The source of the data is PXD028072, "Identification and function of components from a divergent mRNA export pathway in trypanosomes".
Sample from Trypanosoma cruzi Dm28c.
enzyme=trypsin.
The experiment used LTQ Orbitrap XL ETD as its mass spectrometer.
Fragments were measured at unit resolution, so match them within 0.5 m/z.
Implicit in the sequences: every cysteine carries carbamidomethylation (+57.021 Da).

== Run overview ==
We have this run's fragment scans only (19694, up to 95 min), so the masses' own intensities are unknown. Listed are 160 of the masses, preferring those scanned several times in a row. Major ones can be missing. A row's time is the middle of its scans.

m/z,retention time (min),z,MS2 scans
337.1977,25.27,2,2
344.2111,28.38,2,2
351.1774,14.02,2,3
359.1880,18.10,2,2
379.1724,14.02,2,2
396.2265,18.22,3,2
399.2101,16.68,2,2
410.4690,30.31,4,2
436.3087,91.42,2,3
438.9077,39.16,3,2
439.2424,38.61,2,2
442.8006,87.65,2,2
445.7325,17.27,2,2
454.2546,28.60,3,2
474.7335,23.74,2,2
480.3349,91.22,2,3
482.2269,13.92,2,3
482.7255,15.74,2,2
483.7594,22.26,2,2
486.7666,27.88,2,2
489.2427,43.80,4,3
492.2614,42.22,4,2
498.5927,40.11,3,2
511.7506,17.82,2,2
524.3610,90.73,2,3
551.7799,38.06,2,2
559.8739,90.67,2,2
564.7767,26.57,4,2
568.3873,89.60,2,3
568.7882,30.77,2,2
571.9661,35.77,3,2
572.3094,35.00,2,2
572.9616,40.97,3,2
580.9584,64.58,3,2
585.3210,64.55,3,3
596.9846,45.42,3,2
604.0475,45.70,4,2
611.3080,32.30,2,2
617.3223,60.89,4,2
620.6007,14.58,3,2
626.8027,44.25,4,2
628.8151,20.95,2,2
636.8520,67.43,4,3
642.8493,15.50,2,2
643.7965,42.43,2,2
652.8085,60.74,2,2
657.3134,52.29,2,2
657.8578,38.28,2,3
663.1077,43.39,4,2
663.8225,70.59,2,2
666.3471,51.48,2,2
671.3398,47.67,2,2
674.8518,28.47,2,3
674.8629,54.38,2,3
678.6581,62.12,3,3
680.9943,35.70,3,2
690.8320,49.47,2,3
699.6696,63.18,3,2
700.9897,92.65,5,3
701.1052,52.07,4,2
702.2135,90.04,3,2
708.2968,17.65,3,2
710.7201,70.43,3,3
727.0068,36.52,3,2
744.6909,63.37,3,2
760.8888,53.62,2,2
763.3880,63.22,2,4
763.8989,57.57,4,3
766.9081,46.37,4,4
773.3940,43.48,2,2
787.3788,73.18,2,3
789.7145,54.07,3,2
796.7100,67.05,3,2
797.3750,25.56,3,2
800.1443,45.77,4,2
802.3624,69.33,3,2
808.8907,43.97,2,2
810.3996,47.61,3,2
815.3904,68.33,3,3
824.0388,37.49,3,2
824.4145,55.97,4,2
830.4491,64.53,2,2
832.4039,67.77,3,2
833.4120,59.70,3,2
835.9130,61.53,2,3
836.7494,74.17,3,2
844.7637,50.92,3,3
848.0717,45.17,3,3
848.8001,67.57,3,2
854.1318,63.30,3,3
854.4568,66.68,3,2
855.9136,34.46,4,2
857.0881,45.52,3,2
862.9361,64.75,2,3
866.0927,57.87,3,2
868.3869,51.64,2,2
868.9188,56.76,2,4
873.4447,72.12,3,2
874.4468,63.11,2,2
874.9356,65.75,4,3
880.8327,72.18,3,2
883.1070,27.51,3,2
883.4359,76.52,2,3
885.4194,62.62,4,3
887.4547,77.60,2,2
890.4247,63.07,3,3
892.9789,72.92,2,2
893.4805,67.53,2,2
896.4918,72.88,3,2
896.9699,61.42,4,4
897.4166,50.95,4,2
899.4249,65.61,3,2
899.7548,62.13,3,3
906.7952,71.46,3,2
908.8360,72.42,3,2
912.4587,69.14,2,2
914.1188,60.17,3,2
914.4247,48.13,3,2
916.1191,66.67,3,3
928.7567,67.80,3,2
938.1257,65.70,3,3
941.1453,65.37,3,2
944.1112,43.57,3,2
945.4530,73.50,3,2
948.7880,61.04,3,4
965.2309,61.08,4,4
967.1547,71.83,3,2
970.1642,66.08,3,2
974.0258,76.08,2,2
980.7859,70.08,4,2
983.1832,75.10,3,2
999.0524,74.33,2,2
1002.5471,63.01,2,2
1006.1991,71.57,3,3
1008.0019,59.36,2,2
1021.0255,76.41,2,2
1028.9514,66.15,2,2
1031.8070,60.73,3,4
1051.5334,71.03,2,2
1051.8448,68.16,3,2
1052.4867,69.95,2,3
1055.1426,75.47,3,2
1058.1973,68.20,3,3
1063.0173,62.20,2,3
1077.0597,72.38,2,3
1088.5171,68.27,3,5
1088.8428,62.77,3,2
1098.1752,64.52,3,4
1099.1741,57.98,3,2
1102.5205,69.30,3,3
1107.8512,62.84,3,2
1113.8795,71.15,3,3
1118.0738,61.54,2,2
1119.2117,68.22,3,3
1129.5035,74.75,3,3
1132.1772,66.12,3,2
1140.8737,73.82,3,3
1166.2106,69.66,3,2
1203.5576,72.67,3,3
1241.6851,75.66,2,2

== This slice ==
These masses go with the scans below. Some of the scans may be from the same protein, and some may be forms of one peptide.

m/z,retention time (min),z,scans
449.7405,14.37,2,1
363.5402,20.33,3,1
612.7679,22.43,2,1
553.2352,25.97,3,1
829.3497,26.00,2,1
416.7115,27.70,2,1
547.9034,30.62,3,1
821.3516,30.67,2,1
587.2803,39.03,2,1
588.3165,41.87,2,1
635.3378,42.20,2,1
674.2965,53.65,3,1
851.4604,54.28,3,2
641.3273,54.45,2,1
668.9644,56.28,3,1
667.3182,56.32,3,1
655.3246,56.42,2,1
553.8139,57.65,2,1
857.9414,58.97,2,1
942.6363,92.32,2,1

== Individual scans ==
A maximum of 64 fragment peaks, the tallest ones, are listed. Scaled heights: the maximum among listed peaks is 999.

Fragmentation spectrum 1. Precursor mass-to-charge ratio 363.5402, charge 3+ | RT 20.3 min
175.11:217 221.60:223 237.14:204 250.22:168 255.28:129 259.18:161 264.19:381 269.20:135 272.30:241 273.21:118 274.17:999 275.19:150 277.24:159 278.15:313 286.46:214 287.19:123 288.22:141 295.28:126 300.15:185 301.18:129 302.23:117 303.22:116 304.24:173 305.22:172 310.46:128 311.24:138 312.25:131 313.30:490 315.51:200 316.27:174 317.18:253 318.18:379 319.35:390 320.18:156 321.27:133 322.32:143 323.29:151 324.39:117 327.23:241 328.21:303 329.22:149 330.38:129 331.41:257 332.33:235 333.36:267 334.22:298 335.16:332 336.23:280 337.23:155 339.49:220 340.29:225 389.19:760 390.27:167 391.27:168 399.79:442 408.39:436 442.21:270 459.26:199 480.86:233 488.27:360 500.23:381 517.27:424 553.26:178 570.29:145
Annotated peaks:
- y1 +R, 175.11
- y2 +V, 274.17
- y3 +D, 389.19
- y4 +Q, 517.27
- y4(2+), 259.18
- y8(2+), 480.86
- b4, 459.26
- b7(2+) +IQD, 408.39
- y3 isotope, 390.27
Top candidate: KKSDIQDVR (99%)

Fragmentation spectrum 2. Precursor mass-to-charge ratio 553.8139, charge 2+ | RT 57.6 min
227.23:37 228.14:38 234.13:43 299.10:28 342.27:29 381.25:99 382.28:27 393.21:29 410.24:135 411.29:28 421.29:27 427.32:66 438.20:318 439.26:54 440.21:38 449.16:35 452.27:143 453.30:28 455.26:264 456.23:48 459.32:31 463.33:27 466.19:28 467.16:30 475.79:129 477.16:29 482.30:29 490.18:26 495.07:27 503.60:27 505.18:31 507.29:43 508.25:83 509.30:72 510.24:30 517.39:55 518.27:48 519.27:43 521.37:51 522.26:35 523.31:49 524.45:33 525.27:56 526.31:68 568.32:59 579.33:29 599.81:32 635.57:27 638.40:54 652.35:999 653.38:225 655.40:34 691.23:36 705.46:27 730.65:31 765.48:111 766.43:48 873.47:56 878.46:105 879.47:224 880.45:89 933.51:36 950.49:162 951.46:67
Annotated peaks:
- y2 +SK, 234.13
- y3 +F, 381.25
- y4 +A, 452.27
- y6 +IS, 652.35
- y7 +I, 765.48
- y8 +N, 879.47
- y9 +A, 950.49
- y9(2+), 475.79
- b3 +GVA, 228.14
- b4 +N, 342.27
- b5 +I, 455.26
- b6 +I, 568.32
- b7 +S, 655.40
- b9 +AF, 873.47
- y9-NH3, 933.51
- b5-NH3, 438.20
- b7-NH3, 638.40
- y3 isotope, 382.28
- b5-NH3 isotope, 439.26
- y4 isotope, 453.30
- b5 isotope, 456.23
- y6 isotope, 653.38
- y7 isotope, 766.43
- y8 isotope, 880.45
- y9 isotope, 951.46
Top candidate: GVANIISAFSK (99%)

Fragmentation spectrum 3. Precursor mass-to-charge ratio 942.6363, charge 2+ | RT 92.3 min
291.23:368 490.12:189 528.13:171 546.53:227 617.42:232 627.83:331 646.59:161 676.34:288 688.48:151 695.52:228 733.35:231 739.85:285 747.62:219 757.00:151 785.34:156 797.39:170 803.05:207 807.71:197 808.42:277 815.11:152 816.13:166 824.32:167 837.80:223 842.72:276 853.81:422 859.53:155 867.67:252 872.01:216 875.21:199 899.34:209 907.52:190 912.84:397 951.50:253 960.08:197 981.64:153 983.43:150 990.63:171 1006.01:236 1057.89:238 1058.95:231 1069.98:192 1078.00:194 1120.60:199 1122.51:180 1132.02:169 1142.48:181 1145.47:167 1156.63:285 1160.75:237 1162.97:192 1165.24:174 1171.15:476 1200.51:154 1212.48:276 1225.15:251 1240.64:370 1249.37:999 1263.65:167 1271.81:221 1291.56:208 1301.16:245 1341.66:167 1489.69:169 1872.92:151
Annotated peaks: -
Top candidate: unidentified

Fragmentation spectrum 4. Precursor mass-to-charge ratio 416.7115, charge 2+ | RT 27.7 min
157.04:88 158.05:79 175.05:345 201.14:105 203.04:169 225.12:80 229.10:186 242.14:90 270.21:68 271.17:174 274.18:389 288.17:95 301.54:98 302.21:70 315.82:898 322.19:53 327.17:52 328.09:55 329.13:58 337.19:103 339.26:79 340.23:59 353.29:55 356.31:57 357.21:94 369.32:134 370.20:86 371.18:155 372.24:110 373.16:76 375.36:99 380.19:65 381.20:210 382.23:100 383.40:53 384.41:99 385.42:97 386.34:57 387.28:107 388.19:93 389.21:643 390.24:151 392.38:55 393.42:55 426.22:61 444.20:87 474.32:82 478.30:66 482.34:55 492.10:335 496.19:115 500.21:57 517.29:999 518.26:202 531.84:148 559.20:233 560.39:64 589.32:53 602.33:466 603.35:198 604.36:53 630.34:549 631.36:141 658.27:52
Compared with scan 1, this peptide measures about 256.19 Da lighter. Recurring here: scan 1's y2, y3 and y4. Shifted by that mass: that scan's b4 to 203.04 (b2 here).
Annotated peaks:
- y2 +VR, 274.18
- y3 +D, 389.21
- y4 +Q, 517.29
- y5 +I, 630.34
- y5(2+), 315.82
- b2 +SD, 203.04
- b4 +IQ, 444.20
- b5 +D, 559.20
- b6 +V, 658.27
- y1-H2O, 157.04
- y3-H2O, 371.18
- y4-NH3, 500.21
- b4-H2O, 426.22
- a3, 288.17
- y1 or a2, 175.05
- y3 isotope, 390.24
- y4 isotope, 518.26
- b5 isotope, 560.39
- y5 isotope, 631.36
Top candidate: SDIQDVR (99%)

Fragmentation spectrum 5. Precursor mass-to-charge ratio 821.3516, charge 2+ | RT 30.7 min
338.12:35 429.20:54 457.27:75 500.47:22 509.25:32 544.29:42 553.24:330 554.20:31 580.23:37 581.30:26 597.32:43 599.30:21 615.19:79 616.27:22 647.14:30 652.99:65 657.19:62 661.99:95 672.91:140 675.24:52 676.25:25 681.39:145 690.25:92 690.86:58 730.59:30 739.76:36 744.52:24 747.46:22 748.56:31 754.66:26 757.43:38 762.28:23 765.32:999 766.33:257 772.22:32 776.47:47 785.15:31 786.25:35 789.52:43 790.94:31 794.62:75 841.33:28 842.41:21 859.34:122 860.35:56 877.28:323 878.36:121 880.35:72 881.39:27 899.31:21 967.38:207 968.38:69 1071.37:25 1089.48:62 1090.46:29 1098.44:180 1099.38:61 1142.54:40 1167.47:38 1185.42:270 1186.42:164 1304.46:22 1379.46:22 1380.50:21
Annotated peaks:
- y2 +YR, 338.12
- y4 +SQ, 553.24
- y6 +PD, 765.32
- y7 +D, 880.35
- y8 +S, 967.38
- y9 +M, 1098.44
- y10 +S, 1185.42
- y11(2+) +H, 661.99
- y12 +G, 1379.46
- y12(2+), 690.25
- y13(2+) +V, 739.76
- b4, 457.27
- b5 +S, 544.29
- b6 +M, 675.24
- b7 +S, 762.28
- b8 +D, 877.28
- b10 +PD, 1089.48
- b12 +SQ, 1304.46
- y10-H2O, 1167.47
- y12-H2O(2+), 681.39
- b6-H2O, 657.19
- b8-H2O, 859.34
- b10-H2O, 1071.37
- a4, 429.20
- y4 isotope, 554.20
- b6 isotope, 676.25
- y6 isotope, 766.33
- b8-H2O isotope, 860.35
- b8 isotope, 878.36
- y7 isotope, 881.39
- y8 isotope, 968.38
- b10 isotope, 1090.46
- y9 isotope, 1099.38
- y10 isotope, 1186.42
- y12 isotope, 1380.50
Top candidate: YVGHSMSDPDSQYR (99%)

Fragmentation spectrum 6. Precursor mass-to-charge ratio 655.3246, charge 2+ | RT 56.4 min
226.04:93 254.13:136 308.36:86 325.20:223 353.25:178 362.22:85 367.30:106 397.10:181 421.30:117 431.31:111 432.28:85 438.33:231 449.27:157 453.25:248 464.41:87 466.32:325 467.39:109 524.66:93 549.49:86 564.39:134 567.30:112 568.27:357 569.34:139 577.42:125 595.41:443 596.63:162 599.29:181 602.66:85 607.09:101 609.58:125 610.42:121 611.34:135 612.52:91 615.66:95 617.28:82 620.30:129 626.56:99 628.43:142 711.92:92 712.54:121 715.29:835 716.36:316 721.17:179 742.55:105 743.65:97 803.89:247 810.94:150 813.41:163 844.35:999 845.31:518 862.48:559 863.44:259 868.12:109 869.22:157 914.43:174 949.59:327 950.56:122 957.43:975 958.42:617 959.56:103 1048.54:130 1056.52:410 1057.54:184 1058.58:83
Annotated peaks:
- y3 +S(fo)YR, 453.25
- y4 +D, 568.27
- y5 +F, 715.29
- y6 +E, 844.35
- y7 +L, 957.43
- y8 +V, 1056.52
- b3 +GPV, 254.13
- b4 +V, 353.25
- b5 +L, 466.32
- b6 +E, 595.41
- b7 +F, 742.55
- b6-H2O, 577.42
- a4, 325.20
- a5, 438.33
- b5 isotope, 467.39
- y4 isotope, 569.34
- y5 isotope, 716.36
- y6 isotope, 845.31
- y7 isotope, 958.42
- y8 isotope, 1057.54
Top candidate: GPVVLEFDS(fo)YR (85%)

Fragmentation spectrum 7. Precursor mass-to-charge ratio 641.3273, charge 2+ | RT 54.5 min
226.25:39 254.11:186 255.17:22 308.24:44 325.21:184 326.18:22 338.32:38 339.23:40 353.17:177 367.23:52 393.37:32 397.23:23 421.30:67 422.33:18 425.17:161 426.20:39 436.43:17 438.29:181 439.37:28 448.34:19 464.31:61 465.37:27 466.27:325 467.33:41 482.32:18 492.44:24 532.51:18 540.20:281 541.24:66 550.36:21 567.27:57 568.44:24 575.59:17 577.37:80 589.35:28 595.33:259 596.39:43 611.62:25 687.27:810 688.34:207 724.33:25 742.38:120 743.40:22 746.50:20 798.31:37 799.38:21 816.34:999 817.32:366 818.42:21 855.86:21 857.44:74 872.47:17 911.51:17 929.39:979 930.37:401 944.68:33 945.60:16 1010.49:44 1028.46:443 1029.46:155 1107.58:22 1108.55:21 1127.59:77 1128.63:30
Relative to scan 6, this peptide measures about 27.99 Da lighter. Recurring here: scan 6's b3, b4, b5, b6 and b7. Moved by the same mass: that scan's y3 to 425.17, y4 to 540.20, y5 to 687.27, y6 to 816.34, y7 to 929.39.
Annotated peaks:
- y3 +SYR, 425.17
- y4 +D, 540.20
- y5 +F, 687.27
- y6 +E, 816.34
- y7 +L, 929.39
- y8 +V, 1028.46
- y9 +V, 1127.59
- b3 +GPV, 254.11
- b4 +V, 353.17
- b5 +L, 466.27
- b6 +E, 595.33
- b7 +F, 742.38
- b8 +D, 857.44
- b10 +SY, 1107.58
- y6-H2O, 798.31
- y8-H2O, 1010.49
- b5-H2O, 448.34
- b6-H2O, 577.37
- b7-H2O, 724.33
- a3, 226.25
- a4, 325.21
- a5, 438.29
- a6, 567.27
- y3 isotope, 426.20
- b5 isotope, 467.33
- y4 isotope, 541.24
- b6 isotope, 596.39
- y5 isotope, 688.34
- b7 isotope, 743.40
- y6 isotope, 817.32
- y7 isotope, 930.37
- y8 isotope, 1029.46
- y9 isotope, 1128.63
Top candidate: GPVVLEFDSYR (99%)

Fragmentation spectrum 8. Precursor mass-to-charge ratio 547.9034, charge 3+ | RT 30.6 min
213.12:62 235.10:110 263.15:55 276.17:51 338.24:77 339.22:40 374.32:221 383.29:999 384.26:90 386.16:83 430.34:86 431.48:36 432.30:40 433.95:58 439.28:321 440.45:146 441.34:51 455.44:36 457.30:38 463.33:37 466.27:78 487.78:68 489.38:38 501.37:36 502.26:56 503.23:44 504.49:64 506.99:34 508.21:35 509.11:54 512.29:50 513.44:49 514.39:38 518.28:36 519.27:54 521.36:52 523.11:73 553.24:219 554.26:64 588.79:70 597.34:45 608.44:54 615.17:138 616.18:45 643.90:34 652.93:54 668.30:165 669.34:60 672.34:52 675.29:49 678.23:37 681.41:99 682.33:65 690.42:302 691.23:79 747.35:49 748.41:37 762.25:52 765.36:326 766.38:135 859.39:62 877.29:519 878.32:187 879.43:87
The same neutral mass as scan 5, at another charge and at about the same time. Shared peaks include scan 5's b4, b6, b7, b8, y4, y6 and y12(2+).
Annotated peaks:
- y3 +QYR, 466.27
- y4 +S, 553.24
- y5 +D, 668.30
- y6 +P, 765.36
- y6(2+), 383.29
- y12(2+), 690.42
- b2 +YV, 263.15
- b4 +GH, 457.30
- b6 +SM, 675.29
- b7 +S, 762.25
- b8 +D, 877.29
- b8(2+), 439.28
- b11(2+) +PDS, 588.79
- y6-H2O, 747.35
- y12-H2O(2+), 681.41
- b8-H2O, 859.39
- b8-H2O(2+), 430.34
- a2, 235.10
- y4 isotope, 554.26
- y5 isotope, 669.34
- y6 isotope, 766.38
- b8 isotope, 878.32
Top candidate: YVGHSMSDPDSQYR (99%)

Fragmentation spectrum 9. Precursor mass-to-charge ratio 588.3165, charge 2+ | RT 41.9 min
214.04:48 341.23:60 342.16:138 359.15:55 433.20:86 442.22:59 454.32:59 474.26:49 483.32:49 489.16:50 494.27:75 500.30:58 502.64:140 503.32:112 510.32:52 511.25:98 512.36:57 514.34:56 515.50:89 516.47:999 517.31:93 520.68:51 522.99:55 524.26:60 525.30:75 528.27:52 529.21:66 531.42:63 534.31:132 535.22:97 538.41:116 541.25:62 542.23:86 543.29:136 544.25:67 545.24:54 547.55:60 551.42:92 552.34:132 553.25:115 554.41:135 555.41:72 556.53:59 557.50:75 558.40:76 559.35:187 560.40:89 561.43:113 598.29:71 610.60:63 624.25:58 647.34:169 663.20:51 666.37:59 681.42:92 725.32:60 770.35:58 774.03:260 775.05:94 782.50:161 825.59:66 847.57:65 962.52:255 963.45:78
Annotated peaks:
- y4, 433.20
- y5 +T, 534.31
- y6 +L, 647.34
- y8 +SI, 847.57
- y9 +D, 962.52
- b2 +NV, 214.04
- b5 +DSI, 529.21
- b5-H2O, 511.25
- b6-H2O, 624.25
- b7-H2O, 725.32
- y9 isotope, 963.45
Top candidate: NVDSILTSQAK (95%)

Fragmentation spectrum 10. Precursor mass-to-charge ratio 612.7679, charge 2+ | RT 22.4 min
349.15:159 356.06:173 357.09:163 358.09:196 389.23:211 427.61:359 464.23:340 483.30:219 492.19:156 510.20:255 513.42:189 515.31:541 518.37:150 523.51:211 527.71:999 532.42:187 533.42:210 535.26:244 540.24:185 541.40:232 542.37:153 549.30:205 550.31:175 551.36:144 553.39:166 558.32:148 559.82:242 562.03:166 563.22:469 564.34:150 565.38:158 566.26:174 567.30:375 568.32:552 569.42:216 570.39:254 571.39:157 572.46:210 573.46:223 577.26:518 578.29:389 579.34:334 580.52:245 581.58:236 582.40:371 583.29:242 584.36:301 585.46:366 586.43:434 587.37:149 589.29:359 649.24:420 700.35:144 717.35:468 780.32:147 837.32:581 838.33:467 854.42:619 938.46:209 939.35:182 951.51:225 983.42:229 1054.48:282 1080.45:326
Annotated peaks:
- y3 +SSR, 349.15
- y4 +D, 464.23
- y5 +A, 535.26
- y6 +N, 649.24
- y7 +M, 780.32
- y8 +G, 837.32
- y9 +T, 938.46
- y10(2+) +S, 513.42
- y12(2+) +AG, 577.26
Top candidate: AAGSTGMNADSSR (99%)

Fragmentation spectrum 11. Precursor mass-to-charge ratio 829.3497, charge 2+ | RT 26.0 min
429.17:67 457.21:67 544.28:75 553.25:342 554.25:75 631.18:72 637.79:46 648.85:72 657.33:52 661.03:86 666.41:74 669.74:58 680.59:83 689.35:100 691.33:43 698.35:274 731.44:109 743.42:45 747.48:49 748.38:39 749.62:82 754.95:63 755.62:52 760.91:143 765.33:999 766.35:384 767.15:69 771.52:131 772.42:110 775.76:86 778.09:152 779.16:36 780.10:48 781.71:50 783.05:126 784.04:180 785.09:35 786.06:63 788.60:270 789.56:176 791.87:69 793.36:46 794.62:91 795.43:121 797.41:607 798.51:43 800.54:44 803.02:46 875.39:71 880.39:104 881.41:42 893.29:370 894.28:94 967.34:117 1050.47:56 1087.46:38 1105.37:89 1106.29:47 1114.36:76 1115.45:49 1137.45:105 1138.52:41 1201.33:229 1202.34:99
Against scan 5, this peptide measures about 16.00 Da heavier. Shared peaks include scan 5's b4, b5, y4, y6, y7 and y8. Shifted by that mass: that scan's b6 to 691.33, b8 to 893.29, b10 to 1105.37, y9 to 1114.36, y10 to 1201.33.
Annotated peaks:
- y4, 553.25
- y6 +PD, 765.33
- y7 +D, 880.39
- y8 +S, 967.34
- y9 +M(ox), 1114.36
- y10 +S, 1201.33
- y11(2+) +H, 669.74
- y12(2+) +G, 698.35
- b4, 457.21
- b5 +S, 544.28
- b6 +M(ox), 691.33
- b8 +SD, 893.29
- b10 +PD, 1105.37
- y12-H2O(2+), 689.35
- b8-H2O, 875.39
- b10-H2O, 1087.46
- a4, 429.17
- y4 isotope, 554.25
- y6 isotope, 766.35
- y7 isotope, 881.41
- b8 isotope, 894.28
- b10 isotope, 1106.29
- y9 isotope, 1115.45
- y10 isotope, 1202.34
Top candidate: YVGHSM(ox)SDPDSQYR (99%)

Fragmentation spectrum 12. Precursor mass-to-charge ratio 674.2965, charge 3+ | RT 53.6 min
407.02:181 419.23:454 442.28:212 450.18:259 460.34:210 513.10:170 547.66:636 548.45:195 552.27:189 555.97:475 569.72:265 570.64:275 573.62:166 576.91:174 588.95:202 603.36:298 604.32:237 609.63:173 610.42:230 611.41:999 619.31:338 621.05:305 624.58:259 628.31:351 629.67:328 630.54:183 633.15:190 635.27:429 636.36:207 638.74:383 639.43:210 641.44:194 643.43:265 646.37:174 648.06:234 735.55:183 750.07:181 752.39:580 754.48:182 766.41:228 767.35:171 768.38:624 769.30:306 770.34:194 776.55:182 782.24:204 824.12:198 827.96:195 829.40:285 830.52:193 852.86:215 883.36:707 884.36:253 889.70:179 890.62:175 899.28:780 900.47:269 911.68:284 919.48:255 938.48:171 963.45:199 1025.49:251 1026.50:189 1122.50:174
Annotated peaks:
- y3 +EMK, 407.02
- y6 +TDE, 752.39
- y7 +M, 883.36
- y14(2+), 824.12
- b6, 782.24
- b9 +GEG, 1025.49
- b10(2+) +I, 569.72
- b11(2+) +M, 635.27
- y7 isotope, 884.36
- b9 isotope, 1026.50
Top candidate: MKDFM(ox)LGEGIMTDEEMK (45%); MKDFMLGEGIM(ox)TDEEMK (20%); M(ox)KDFMLGEGIMTDEEMK (15%); MKDFMLGEGIMTDEEM(ox)K (10%)
Localization is not certain.

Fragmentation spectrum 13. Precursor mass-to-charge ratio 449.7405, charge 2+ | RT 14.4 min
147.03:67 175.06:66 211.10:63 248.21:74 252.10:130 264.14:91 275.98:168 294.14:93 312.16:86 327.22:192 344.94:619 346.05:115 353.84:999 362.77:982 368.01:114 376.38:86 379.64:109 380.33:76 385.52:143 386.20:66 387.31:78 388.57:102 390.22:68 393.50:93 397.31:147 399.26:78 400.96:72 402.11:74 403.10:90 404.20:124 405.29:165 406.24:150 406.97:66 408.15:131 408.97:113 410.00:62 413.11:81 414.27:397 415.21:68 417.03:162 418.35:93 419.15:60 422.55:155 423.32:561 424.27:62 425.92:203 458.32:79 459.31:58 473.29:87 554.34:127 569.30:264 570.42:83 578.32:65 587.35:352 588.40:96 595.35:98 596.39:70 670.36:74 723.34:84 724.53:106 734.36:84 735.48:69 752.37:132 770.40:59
Annotated peaks:
- y2 +TK, 248.21
- y3 +P, 344.94
- y4 +K, 473.29
- y5 +N, 587.35
- y6 +H, 724.53
- y6(2+), 362.77
- b2 +SS, 175.06
- b3 +H, 312.16
- b5 +NK, 554.34
- b7 +PT, 752.37
- y3-H2O, 327.22
- y5-H2O, 569.30
- y6-H2O(2+), 353.84
- b4-H2O, 408.15
- b7-H2O, 734.36
- b3-H2O or y5(2+), 294.14
- y5-H2O isotope, 570.42
- y5 isotope, 588.40
Top candidate: SSHNKPTK (95%)

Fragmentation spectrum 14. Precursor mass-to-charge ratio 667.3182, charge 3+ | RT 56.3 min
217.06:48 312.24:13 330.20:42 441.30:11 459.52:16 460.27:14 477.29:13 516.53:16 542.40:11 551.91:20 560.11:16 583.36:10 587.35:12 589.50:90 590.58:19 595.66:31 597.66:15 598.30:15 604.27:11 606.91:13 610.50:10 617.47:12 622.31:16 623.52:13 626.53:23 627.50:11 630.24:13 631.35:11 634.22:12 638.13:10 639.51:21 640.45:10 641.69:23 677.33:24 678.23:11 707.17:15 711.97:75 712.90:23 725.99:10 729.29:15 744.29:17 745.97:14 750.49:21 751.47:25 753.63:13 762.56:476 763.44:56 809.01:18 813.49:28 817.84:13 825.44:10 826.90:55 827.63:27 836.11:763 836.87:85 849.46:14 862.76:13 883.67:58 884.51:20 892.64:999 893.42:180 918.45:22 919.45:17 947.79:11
Annotated peaks:
- y7, 918.45
- y11(2+), 711.97
- y12(2+) +T, 762.56
- y13(2+) +F, 836.11
- y14(2+) +L, 892.64
- b2 +SE, 217.06
- b3 +L, 330.20
- y13-H2O(2+), 826.90
- y7 isotope, 919.45
Top candidate: SELFTDIYIGEQYEHR (99%)

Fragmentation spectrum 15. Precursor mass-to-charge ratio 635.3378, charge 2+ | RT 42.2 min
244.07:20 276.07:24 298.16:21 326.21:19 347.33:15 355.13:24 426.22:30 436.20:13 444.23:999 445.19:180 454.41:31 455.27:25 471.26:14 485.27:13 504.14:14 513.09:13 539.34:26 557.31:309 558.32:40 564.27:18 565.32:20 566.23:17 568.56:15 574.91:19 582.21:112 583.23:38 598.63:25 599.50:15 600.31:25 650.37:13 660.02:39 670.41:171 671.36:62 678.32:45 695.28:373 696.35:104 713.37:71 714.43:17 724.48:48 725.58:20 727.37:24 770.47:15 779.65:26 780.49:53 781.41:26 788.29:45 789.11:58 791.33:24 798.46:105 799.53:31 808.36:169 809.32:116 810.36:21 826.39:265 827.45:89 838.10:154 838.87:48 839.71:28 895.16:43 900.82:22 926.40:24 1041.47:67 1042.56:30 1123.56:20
Annotated peaks:
- y2 +EK, 276.07
- y4 +PA, 444.23
- y5 +L, 557.31
- y6 +L, 670.41
- y7 +Q, 798.46
- y9 +DQ, 1041.47
- b5, 600.31
- b6 +L, 713.37
- b7 +L, 826.39
- y4-H2O, 426.22
- y5-H2O, 539.34
- y7-H2O, 780.49
- b5-H2O, 582.21
- b6-H2O, 695.28
- b7-H2O, 808.36
- y4 isotope, 445.19
- y5 isotope, 558.32
- y6 isotope, 671.36
- b6 isotope, 714.43
- y7 isotope, 799.53
- b7 isotope, 827.45
- y9 isotope, 1042.56
Top candidate: EVDQQLLPAEK (99%)

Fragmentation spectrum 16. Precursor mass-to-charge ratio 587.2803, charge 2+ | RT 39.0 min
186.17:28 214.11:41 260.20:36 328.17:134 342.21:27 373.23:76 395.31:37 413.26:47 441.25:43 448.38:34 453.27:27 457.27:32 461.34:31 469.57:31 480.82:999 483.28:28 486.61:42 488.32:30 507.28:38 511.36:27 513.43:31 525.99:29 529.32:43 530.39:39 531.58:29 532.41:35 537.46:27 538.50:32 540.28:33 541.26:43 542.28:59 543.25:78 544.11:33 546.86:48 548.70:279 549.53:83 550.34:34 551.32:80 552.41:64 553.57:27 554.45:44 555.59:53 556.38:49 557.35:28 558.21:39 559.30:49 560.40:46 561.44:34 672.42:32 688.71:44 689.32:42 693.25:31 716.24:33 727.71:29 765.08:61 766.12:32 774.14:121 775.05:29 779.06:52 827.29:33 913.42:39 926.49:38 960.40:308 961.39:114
Annotated peaks: -
Top candidate: none found

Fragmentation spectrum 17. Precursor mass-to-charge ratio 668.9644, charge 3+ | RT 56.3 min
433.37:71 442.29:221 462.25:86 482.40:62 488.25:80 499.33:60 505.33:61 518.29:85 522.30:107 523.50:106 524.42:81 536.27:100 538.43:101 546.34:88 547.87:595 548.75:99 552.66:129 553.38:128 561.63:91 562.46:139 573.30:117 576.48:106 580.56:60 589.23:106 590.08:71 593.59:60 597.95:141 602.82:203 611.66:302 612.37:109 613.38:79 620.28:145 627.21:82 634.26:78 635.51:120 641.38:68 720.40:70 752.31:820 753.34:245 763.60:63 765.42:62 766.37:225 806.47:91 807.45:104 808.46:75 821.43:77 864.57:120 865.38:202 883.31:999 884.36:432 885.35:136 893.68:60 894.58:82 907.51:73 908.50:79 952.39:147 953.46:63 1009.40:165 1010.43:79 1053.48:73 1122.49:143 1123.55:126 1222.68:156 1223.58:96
Annotated peaks:
- y4, 536.27
- y6 +TD, 752.31
- y7 +M, 883.31
- y7(2+), 442.29
- y9 +GI, 1053.48
- y11(2+) +GE, 620.28
- b4, 522.30
- b6 +ML, 766.37
- b8 +GE, 952.39
- b9 +G, 1009.40
- b9(2+), 505.33
- b10 +I, 1122.49
- b10(2+), 561.63
- b11(2+) +M, 627.21
- y5-NH3, 634.26
- b15(2+) or y15-H2O(2+), 864.57
- y6 isotope, 753.34
- y7 isotope, 884.36
- b8 isotope, 953.46
- b9 isotope, 1010.43
- b10 isotope, 1123.55
Top candidate: MKDFMLGEGIMTDEEMK (99%)

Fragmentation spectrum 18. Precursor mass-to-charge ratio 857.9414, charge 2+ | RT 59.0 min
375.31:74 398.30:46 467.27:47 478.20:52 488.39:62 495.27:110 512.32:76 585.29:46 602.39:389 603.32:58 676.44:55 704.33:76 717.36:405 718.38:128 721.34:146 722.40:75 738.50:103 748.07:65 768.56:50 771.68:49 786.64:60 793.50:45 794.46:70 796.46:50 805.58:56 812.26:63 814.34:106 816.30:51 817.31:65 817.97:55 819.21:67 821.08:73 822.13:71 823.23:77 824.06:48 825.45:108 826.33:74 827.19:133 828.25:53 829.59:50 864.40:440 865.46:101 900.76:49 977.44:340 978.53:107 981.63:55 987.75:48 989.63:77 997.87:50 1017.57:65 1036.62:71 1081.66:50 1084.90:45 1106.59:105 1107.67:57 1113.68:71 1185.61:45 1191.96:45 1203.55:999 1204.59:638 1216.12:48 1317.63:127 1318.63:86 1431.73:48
Annotated peaks:
- y3 +AER, 375.31
- y4 +L, 488.39
- y5 +N, 602.39
- y6 +D, 717.36
- y7 +F, 864.40
- y8 +L, 977.44
- y9 +E, 1106.59
- y10 +P, 1203.55
- y11 +N, 1317.63
- y12 +N, 1431.73
- b4, 398.30
- b5 +N, 512.32
- b7 +PE, 738.50
- b10 +LFD, 1113.68
- y5-NH3, 585.29
- y10-H2O, 1185.61
- b5-NH3, 495.27
- b7-NH3, 721.34
- y5 isotope, 603.32
- y6 isotope, 718.38
- b7-NH3 isotope, 722.40
- y7 isotope, 865.46
- y8 isotope, 978.53
- y9 isotope, 1107.67
- y10 isotope, 1204.59
- y11 isotope, 1318.63
Top candidate: IGINNPELFDNLAER (99%)

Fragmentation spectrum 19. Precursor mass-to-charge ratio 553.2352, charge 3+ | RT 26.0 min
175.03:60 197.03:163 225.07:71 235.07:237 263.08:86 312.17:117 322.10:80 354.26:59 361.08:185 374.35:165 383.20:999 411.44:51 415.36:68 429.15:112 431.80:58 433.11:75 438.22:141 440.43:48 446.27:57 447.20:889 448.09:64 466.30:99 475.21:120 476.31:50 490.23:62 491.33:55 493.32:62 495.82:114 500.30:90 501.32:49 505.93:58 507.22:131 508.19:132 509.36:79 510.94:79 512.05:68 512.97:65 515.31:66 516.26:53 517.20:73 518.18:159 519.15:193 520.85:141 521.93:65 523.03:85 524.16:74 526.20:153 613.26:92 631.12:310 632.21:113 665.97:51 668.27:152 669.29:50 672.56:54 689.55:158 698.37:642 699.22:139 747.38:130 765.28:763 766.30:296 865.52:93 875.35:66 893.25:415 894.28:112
The same neutral mass as scan 11, in a different charge state and at about the same time. The peaks in common include that scan's b8, y6 and y12(2+).
Annotated peaks:
- y1 +R, 175.03
- y3 +QY, 466.30
- y5 +DS, 668.27
- y6 +P, 765.28
- y6(2+), 383.20
- y12(2+), 698.37
- b2 +YV, 263.08
- b8, 893.25
- b8(2+), 447.20
- b9(2+) +P, 495.82
- b5-H2O, 526.20
- b8-H2O, 875.35
- b8-H2O(2+), 438.22
- a2, 235.07
- a4, 429.15
- y5 isotope, 669.29
- y6 isotope, 766.30
- b8 isotope, 894.28
Top candidate: YVGHSM(ox)SDPDSQYR (99%)

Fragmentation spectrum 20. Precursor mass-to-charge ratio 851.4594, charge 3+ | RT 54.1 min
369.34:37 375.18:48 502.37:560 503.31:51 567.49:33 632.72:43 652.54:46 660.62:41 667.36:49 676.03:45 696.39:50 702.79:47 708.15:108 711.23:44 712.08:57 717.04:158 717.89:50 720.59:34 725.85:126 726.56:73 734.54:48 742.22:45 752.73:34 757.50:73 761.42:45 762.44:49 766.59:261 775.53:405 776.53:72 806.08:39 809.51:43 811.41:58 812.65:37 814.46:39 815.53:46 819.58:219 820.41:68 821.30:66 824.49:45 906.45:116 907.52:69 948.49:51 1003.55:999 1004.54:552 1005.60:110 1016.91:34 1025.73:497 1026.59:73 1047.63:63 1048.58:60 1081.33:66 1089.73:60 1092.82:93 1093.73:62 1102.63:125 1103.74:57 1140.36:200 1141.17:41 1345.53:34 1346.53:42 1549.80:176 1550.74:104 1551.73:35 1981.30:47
Annotated peaks:
- y3 +PPR, 369.34
- y5 +VV, 567.49
- y6 +E, 696.39
- y7 +L, 809.51
- y8 +P, 906.45
- y9 +P, 1003.55
- y9(2+), 502.37
- y10 +V, 1102.63
- y15(2+), 806.08
- y20(2+), 1025.73
- y21(2+) +Q, 1089.73
- y22(2+) +T, 1140.36
- b3 +CLT, 375.18
- b7, 742.22
- b12(2+), 632.72
- b14(2+) +SV, 725.85
- b15 +V, 1549.80
- b15(2+), 775.53
- b21(2+), 1092.82
- b8-H2O, 811.41
- b13-H2O(2+), 667.36
- b14-H2O(2+), 717.04
- b15-H2O(2+), 766.59
- y8 isotope, 907.52
- y9 isotope, 1004.54
- y10 isotope, 1103.74
- b15 isotope, 1550.74
Top candidate: CLTQPAASIHNASVVPPLEVVPPR (99%)

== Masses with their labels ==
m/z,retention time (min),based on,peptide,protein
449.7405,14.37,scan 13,SSHNKPTK,Uncharacterized protein (Q4DAL7)
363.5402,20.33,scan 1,KKSDIQDVR,Pyruvate dehydrogenase E1 component subunit alpha (V5AZ52)
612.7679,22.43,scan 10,AAGSTGMNADSSR,Kinesin-like protein (V5BHI2)
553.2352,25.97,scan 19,YVGHSM(ox)SDPDSQYR,Pyruvate dehydrogenase E1 component subunit alpha (V5AZ52)
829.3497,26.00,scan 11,YVGHSM(ox)SDPDSQYR,Pyruvate dehydrogenase E1 component subunit alpha (V5AZ52)
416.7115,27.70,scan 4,SDIQDVR,Pyruvate dehydrogenase E1 component subunit alpha (V5AZ52)
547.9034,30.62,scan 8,YVGHSMSDPDSQYR,Pyruvate dehydrogenase E1 component subunit alpha (V5AZ52)
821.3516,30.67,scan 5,YVGHSMSDPDSQYR,Pyruvate dehydrogenase E1 component subunit alpha (V5AZ52)
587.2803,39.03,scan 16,no label,-
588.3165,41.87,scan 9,NVDSILTSQAK,Kinesin-like protein (V5BHI2)
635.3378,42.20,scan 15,EVDQQLLPAEK,Pyruvate dehydrogenase E1 component subunit alpha (V5AZ52)
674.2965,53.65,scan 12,MKDFM(ox)LGEGIMTDEEMK (site uncertain),Pyruvate dehydrogenase E1 component subunit alpha (V5AZ52)
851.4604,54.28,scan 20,CLTQPAASIHNASVVPPLEVVPPR,Uncharacterized protein (Q4DAL7)
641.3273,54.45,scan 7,GPVVLEFDSYR,Pyruvate dehydrogenase E1 component subunit alpha (V5AZ52)
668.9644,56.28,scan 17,MKDFMLGEGIMTDEEMK,Pyruvate dehydrogenase E1 component subunit alpha (V5AZ52)
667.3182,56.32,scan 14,SELFTDIYIGEQYEHR,Pyruvate dehydrogenase E1 component subunit alpha (V5AZ52)
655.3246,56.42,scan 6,GPVVLEFDS(fo)YR,Pyruvate dehydrogenase E1 component subunit alpha (V5AZ52)
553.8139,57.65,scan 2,GVANIISAFSK,RNA-editing substrate-binding complex 6 protein domain-containing protein (V5BEF0)
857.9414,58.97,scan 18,IGINNPELFDNLAER,RNA-editing substrate-binding complex 6 protein domain-containing protein (V5BEF0)
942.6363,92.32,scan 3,no label,-

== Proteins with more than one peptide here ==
- Scans 1, 4, 5, 6, 7, 8, 11, 12, 14, 15, 17 and 19: 7 peptides of Pyruvate dehydrogenase E1 component subunit alpha (TCDM_05264, V5AZ52). These scans cover residues 269-302, 311-327, 336-346 and 353-368 of its 378 residues.
- Scans 2 and 18: 2 peptides of RNA-editing substrate-binding complex 6 protein domain-containing protein (TCDM_07483, V5BEF0). These scans cover residues 189-199 and 350-364 of its 521 residues.
- Scans 9 and 10: 2 peptides of Kinesin-like protein (TCDM_04106, V5BHI2). These scans cover residues 372-384 and 692-702 of its 724 residues.
- Scans 13 and 20: 2 peptides of Uncharacterized protein (Tc00.1047053507105.50, Q4DAL7). These scans cover residues 32-55 and 99-106 of its 159 residues.